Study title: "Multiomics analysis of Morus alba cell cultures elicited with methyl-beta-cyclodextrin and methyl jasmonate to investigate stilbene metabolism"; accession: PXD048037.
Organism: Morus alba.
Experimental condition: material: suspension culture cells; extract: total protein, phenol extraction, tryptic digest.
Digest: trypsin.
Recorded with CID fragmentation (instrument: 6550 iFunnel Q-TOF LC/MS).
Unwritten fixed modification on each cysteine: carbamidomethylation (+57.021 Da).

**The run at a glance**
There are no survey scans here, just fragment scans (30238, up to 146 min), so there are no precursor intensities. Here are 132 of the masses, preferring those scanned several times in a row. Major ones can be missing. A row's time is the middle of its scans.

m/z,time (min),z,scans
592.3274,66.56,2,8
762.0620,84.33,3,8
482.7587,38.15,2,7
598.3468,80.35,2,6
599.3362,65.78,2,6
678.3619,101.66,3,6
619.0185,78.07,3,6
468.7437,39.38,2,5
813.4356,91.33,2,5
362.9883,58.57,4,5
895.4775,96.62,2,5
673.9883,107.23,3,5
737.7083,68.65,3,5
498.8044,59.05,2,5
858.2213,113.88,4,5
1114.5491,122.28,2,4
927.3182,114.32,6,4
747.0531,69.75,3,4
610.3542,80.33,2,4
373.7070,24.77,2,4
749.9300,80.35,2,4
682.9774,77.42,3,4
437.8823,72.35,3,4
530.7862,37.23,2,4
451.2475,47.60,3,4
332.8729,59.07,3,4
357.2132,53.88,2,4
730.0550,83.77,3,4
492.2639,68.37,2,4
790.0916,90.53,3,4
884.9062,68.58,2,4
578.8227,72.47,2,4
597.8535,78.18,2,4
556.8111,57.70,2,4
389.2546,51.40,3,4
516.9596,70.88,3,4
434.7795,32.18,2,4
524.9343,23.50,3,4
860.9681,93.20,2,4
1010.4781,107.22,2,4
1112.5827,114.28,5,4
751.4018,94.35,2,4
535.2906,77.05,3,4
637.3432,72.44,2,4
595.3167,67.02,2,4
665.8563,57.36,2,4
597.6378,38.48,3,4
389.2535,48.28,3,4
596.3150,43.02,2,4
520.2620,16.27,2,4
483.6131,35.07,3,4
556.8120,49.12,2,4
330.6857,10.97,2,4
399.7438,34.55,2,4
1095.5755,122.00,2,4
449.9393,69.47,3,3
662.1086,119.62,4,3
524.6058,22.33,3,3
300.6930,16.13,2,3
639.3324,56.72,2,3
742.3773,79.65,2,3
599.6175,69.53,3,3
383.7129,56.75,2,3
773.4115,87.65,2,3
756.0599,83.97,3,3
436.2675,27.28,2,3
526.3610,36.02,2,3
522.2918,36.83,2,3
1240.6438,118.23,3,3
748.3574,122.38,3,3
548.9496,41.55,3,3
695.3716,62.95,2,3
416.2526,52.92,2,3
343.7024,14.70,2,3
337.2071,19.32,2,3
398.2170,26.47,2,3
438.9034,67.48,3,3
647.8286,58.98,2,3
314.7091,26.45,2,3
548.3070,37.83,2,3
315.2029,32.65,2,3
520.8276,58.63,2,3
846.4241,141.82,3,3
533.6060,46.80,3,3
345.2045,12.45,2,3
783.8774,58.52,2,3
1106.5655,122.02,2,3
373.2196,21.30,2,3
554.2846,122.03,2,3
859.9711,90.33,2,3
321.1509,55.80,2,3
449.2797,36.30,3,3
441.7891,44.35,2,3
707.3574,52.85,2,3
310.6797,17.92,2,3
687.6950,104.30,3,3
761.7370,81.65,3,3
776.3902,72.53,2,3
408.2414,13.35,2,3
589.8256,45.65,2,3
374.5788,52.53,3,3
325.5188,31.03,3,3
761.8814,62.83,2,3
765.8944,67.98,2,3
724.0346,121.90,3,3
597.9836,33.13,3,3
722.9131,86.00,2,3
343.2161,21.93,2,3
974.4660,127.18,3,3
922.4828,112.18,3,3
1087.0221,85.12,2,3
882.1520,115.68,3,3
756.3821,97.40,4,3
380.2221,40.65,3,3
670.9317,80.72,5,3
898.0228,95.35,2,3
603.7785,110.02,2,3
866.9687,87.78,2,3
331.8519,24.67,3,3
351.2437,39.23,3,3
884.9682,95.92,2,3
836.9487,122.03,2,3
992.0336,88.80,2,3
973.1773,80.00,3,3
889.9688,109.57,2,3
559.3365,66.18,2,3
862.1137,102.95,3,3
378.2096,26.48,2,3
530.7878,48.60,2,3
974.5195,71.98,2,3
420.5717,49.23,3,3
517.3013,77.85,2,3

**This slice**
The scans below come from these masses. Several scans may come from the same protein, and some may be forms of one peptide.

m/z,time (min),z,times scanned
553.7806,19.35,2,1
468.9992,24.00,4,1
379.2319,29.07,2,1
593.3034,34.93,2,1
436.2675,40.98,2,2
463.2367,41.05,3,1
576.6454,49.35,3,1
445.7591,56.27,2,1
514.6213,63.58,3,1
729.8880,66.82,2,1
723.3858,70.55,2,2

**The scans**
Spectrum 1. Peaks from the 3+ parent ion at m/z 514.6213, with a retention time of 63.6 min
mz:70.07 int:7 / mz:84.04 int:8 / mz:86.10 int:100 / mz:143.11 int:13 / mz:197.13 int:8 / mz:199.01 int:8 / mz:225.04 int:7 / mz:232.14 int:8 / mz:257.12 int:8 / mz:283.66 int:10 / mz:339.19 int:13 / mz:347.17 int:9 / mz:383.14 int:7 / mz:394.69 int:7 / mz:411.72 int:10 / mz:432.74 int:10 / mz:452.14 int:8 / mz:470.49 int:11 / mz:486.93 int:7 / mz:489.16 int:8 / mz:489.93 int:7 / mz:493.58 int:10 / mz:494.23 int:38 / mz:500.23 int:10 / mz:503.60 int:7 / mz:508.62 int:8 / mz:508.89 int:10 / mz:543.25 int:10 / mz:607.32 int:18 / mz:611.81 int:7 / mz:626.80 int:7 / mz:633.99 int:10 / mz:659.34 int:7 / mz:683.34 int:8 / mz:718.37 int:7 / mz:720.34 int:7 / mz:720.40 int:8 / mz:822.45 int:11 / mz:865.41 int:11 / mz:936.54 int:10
Assigned peaks: y2 +GR 232.14 | y3 +N(deam) 347.17 | y4 +F 494.23 | y5 +L 607.32 | y6 +L 720.40 | b2 +VP 197.13 | b7 822.45 | Imm-P 70.07 | Imm-L/I 86.10
First choice: VPLQQQQLLFN(deam)GR - 98%
Protein: DNA damage-inducible protein 1 (L484_023749, W9RCT4, Morus notabilis)

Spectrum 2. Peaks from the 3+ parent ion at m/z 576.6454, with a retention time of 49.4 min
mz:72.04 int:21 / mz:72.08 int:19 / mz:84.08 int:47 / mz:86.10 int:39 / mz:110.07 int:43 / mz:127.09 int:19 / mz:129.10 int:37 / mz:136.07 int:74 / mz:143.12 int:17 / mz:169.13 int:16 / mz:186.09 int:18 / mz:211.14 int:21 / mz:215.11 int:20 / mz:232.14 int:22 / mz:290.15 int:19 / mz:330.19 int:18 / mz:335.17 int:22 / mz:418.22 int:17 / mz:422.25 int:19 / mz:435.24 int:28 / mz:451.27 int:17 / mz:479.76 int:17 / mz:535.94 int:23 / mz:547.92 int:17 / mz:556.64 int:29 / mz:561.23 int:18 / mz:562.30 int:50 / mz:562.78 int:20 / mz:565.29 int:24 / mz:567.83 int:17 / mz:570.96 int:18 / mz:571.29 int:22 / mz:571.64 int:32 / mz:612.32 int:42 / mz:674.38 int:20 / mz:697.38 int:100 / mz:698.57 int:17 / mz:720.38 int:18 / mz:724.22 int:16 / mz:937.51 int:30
Assigned peaks: none made
First choice: not identified

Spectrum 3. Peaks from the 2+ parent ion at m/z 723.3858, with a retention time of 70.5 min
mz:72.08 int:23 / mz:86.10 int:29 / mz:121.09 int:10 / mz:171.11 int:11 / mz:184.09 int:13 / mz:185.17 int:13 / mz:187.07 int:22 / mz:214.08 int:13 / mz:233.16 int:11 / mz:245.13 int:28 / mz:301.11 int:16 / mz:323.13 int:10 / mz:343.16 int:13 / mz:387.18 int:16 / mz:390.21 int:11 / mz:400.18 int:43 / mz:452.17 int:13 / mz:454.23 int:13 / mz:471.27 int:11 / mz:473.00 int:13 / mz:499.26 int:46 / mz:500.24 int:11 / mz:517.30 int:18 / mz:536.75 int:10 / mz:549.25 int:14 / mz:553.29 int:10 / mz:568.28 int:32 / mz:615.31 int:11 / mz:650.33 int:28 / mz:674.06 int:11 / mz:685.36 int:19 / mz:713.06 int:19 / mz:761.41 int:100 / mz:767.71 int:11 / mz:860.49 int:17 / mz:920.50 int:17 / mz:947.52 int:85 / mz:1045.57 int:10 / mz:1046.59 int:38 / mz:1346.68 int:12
Assigned peaks: y4 517.30 | y6 +PF 761.41 | y7 +V 860.49 | y8 +S 947.52 | y9 +V 1046.59 | y13 1346.68 | b5 400.18 | b6 +V 499.26 | b8 +SV 685.36 | b7-H2O 568.28 | internal GE 187.07 | internal GGGE 301.11 | internal GGEV 343.16 | Imm-V 72.08 | Imm-L/I 86.10
First choice: VGGGEVSVPFLQEK - 90%
Protein: DNA damage-inducible protein 1 (L484_023749, W9RCT4, Morus notabilis)

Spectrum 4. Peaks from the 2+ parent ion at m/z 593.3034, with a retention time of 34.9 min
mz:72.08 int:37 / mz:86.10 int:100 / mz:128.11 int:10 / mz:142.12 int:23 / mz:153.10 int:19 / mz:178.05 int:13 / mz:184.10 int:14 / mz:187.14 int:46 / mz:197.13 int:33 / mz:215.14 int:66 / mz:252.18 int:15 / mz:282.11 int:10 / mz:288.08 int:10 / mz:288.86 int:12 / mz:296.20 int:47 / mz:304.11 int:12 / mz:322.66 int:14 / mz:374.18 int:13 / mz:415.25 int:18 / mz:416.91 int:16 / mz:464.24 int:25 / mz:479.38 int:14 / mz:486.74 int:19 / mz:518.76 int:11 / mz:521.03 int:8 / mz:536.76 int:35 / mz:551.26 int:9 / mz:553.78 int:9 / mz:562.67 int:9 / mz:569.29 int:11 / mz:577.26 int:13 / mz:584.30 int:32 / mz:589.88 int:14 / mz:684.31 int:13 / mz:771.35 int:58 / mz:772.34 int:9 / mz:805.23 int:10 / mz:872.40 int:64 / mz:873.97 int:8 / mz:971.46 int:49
Assigned peaks: y5 569.29 | y6 +D 684.31 | y7 +S 771.35 | y8 +T 872.40 | y9 +V 971.46 | y10(2+) +T 536.76 | b2 +IT 215.14 | b4 +VT 415.25 | y4-H2O 464.24 | b2-H2O 197.13 | b3-H2O 296.20 | a2 187.14 | precursor-H2O(2+) 584.30 | Imm-V 72.08 | Imm-L/I 86.10
First choice: ITVTSDSTFSK - 99%
Protein: a variant or close relative of Large ribosomal subunit protein eL22 (L484_000548, W9QTY3, Morus notabilis)

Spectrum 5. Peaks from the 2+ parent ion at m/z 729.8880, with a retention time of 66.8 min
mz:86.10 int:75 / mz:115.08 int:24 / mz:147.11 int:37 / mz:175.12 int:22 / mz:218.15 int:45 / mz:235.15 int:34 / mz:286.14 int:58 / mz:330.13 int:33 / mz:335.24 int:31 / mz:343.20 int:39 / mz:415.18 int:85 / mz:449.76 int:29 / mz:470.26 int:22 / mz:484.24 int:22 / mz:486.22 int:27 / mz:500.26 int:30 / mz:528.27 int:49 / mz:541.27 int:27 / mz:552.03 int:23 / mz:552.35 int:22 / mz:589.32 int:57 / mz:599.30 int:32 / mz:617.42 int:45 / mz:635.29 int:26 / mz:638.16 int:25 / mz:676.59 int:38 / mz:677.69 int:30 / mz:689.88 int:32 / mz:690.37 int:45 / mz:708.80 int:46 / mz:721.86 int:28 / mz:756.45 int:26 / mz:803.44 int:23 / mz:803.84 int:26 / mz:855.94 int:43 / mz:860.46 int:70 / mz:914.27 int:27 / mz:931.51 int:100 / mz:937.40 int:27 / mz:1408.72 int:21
Assigned peaks: y2 +AK 218.15 | y5 +LEE 589.32 | y6 +T 690.37 | y7 +L 803.44 | y8 +G 860.46 | y9 +A 931.51 | b3 +IGD 286.14 | b4 +E 415.18 | b5 +I 528.27 | b6 +A 599.30 | internal EEA 330.13 | internal AGLT 343.20 | Imm-L/I 86.10
First choice: IGDEIAGLTLEEAK - 99%
Protein: 50S ribosomal protein L12-1 (L484_020519, W9SPV7, Morus notabilis)

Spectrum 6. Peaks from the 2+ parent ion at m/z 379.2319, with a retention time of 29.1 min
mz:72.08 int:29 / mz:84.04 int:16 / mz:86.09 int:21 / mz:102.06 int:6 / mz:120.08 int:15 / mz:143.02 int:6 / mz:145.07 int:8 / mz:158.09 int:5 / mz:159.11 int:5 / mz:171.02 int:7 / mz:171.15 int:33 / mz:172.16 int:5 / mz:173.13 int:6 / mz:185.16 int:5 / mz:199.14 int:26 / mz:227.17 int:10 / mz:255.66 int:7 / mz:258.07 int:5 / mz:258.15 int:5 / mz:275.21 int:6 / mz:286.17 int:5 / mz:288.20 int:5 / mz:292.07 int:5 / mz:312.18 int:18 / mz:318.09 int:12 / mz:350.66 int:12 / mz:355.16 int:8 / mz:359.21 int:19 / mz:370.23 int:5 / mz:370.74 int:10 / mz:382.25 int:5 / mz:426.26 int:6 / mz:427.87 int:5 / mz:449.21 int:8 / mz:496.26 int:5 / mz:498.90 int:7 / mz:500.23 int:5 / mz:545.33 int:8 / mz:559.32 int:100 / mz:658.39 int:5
Assigned peaks: y3 +PSR 359.21 | y5 +SL 559.32 | y6 +V 658.39 | b2 +VV 199.14 | b3 +S 286.17 | y1-NH3 158.09 | a2 171.15 | precursor-H2O(2+) 370.23 | Imm-V 72.08 | Imm-L/I 86.09
First choice: VVSLPSR - 70%; alternatively VVAAEIR - 15%
The fragments do not clearly separate these candidates.
Protein: AT-rich interactive domain-containing protein 3 (L484_007050, W9S9N4, Morus notabilis), if the peptide is right

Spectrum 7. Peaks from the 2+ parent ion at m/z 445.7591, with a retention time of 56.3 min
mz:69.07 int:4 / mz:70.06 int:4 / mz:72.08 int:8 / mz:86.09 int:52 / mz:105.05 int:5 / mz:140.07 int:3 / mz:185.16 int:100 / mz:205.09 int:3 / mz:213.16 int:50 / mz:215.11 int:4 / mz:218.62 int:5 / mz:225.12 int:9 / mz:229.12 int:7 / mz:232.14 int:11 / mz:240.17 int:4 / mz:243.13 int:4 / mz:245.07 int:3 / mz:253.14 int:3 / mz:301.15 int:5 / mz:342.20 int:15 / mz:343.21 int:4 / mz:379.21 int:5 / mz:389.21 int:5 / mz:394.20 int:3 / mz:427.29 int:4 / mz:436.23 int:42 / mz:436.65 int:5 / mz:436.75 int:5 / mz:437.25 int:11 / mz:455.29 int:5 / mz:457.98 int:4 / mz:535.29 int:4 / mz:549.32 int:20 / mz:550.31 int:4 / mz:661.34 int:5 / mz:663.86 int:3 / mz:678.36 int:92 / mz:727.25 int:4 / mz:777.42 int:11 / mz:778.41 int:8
Assigned peaks: y2 +GR 232.14 | y3 +F 379.21 | y4 +G 436.23 | y4(2+) 218.62 | y5 +L 549.32 | y6 +E 678.36 | y7 +V 777.42 | y7(2+) 389.21 | b2 +LV 213.16 | b3 +E 342.20 | b4 +L 455.29 | y6-NH3 661.34 | a2 185.16 | a4 427.29 | precursor-H2O(2+) 436.75 | precursor-NH3(2+) 437.25 | internal VE 229.12 | internal EL 243.13 | Imm-V 72.08 | Imm-L/I 86.09
First choice: LVELGFGR - 99%
Protein: DNA damage-inducible protein 1 (L484_023749, W9RCT4, Morus notabilis)

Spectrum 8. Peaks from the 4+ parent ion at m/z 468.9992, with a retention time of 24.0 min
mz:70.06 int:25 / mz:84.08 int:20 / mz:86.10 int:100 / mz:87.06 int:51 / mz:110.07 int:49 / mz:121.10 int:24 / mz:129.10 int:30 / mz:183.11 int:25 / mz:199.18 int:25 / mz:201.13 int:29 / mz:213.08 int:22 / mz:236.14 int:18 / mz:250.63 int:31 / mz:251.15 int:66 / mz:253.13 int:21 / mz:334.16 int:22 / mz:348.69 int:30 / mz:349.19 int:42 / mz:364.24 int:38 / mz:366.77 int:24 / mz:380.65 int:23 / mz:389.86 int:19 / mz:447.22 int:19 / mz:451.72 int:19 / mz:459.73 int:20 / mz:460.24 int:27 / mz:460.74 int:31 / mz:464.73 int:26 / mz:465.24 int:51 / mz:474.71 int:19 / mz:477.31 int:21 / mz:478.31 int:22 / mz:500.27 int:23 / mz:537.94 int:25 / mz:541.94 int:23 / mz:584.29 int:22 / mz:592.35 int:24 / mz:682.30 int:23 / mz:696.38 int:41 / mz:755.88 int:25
Assigned peaks: y4 500.27 | y4(2+) 250.63 | y6 +PV 696.38 | y6(2+) 348.69 | y10(2+) 584.29 | y10(3+) 389.86 | b2 +HI 251.15 | b3 +L 364.24 | b5 +LD 592.35 | b14(3+) 537.94 | Imm-P 70.06 | Imm-L/I 86.10 | Imm-N 87.06 | Imm-H 110.07
First choice: HILLDNNDNKPVTHSR - 90%
Protein: YTH domain-containing family protein (L484_003931, W9QYM7, Morus notabilis)

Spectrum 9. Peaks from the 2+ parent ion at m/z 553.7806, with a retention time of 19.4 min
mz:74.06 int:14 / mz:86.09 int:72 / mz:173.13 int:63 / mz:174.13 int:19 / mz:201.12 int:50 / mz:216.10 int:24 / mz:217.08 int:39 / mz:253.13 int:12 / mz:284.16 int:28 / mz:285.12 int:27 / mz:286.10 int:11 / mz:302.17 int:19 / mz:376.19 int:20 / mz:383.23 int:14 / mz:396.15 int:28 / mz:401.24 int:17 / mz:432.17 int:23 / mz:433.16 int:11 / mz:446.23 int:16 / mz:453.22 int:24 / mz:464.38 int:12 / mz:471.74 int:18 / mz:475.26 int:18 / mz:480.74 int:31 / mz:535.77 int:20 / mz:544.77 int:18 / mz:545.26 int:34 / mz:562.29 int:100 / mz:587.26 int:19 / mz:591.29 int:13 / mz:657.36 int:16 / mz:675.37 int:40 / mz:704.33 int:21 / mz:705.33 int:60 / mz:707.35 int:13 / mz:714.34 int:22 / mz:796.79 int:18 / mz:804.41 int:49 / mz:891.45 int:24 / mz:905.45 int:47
Assigned peaks: y3 +NSR 376.19 | y4 +V 475.26 | y5 +S 562.29 | y6 +L 675.37 | y7 +E 804.41 | y8 +S 891.45 | y8(2+) 446.23 | b3 +AGS 216.10 | b5 +SE 432.17 | y6-H2O 657.36 | y9-H2O(2+) 480.74 | b4-H2O 285.12 | precursor-H2O(2+) 544.77 | internal LS-CO 173.13 | internal LS 201.12 | internal SE 217.08 | Imm-L/I 86.09
First choice: AGSSELSVNSR - 90%
Protein: YTH domain-containing family protein (L484_003931, W9QYM7, Morus notabilis)

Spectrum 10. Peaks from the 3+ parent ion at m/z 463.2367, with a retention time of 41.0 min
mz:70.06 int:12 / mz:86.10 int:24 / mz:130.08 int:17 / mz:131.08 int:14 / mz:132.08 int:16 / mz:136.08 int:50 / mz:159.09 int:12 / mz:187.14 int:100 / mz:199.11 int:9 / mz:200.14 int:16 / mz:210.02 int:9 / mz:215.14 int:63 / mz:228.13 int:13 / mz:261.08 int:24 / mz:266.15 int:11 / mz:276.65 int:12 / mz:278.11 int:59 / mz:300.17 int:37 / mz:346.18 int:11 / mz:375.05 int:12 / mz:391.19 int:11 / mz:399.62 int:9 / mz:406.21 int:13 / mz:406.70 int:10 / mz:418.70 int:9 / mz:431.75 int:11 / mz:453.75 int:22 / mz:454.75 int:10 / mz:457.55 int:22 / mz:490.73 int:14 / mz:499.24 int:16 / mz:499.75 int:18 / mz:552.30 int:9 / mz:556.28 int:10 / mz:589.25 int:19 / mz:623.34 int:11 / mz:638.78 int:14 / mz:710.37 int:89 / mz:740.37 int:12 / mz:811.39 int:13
Assigned peaks: y2(2+) +NK 131.08 | y5(2+) +PHG 276.65 | y7 +ST 740.37 | y8 +A 811.39 | y8(2+) 406.21 | y9(2+) +W 499.24 | b2 +YN 278.11 | b3 +I 391.19 | y3-H2O 300.17 | y9-NH3(2+) 490.73 | b2-NH3 261.08 | precursor-NH3(3+) 457.55 | Imm-P 70.06 | Imm-L/I 86.10 | Imm-Y 136.08 | y9(2+) iso1 499.75
First choice: YNIWASTPHGNK - 90%
Protein: YTH domain-containing family protein (L484_003931, W9QYM7, Morus notabilis)

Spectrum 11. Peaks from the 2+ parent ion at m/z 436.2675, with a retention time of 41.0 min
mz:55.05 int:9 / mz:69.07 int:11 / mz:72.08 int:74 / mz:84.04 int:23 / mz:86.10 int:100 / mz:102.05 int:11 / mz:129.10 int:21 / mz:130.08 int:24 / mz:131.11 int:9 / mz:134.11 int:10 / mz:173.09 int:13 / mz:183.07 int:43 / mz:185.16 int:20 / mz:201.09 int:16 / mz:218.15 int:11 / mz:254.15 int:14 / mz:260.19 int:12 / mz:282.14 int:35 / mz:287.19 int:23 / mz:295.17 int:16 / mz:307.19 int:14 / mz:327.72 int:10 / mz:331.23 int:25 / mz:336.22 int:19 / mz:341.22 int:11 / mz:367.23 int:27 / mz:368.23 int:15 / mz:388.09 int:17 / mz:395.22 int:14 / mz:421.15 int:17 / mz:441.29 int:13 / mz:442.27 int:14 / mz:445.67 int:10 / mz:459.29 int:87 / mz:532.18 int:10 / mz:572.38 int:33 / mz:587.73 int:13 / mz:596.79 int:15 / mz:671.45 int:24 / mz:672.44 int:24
Assigned peaks: y2 +LK 260.19 | y3 +A 331.23 | y4 +Q 459.29 | y5 +I 572.38 | y6 +V 671.45 | y6(2+) 336.22 | b2 +EA 201.09 | y1-H2O 129.10 | y4-NH3 442.27 | y6-NH3(2+) 327.72 | b2-H2O 183.07 | b3-H2O 282.14 | b4-H2O 395.22 | internal VIQ 341.22 | Imm-V 72.08 | Imm-E-H2O 84.04 | Imm-L/I 86.10
First choice: EAVIQALK - 99%
Protein: DNA damage-inducible protein 1 (L484_023749, W9RCT4, Morus notabilis)

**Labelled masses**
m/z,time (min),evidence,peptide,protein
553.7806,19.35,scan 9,AGSSELSVNSR,YTH domain-containing family protein (W9QYM7)
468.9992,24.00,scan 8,HILLDNNDNKPVTHSR,YTH domain-containing family protein (W9QYM7)
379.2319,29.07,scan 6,VVSLPSR (uncertain),"AT-rich interactive domain-containing protein 3 (W9S9N4), if the peptide is right"
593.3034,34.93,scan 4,ITVTSDSTFSK,a variant or close relative of Large ribosomal subunit protein eL22 (W9QTY3)
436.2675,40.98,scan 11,EAVIQALK,DNA damage-inducible protein 1 (W9RCT4)
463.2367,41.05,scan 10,YNIWASTPHGNK,YTH domain-containing family protein (W9QYM7)
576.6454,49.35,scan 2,no label,-
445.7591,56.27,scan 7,LVELGFGR,DNA damage-inducible protein 1 (W9RCT4)
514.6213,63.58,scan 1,VPLQQQQLLFN(deam)GR,DNA damage-inducible protein 1 (W9RCT4)
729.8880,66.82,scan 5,IGDEIAGLTLEEAK,50S ribosomal protein L12-1 (W9SPV7)
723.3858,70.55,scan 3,VGGGEVSVPFLQEK,DNA damage-inducible protein 1 (W9RCT4)

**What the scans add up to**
- Scans 1, 3, 7 and 11: 4 peptides of DNA damage-inducible protein 1 (L484_023749, W9RCT4, Morus notabilis). These scans cover residues 36-48, 369-382 and 444-459 of its 475 residues.
- Scans 8, 9 and 10: 3 peptides of YTH domain-containing family protein (L484_003931, W9QYM7, Morus notabilis). These scans cover residues 374-385, 460-475 and 556-566 of its 613 residues.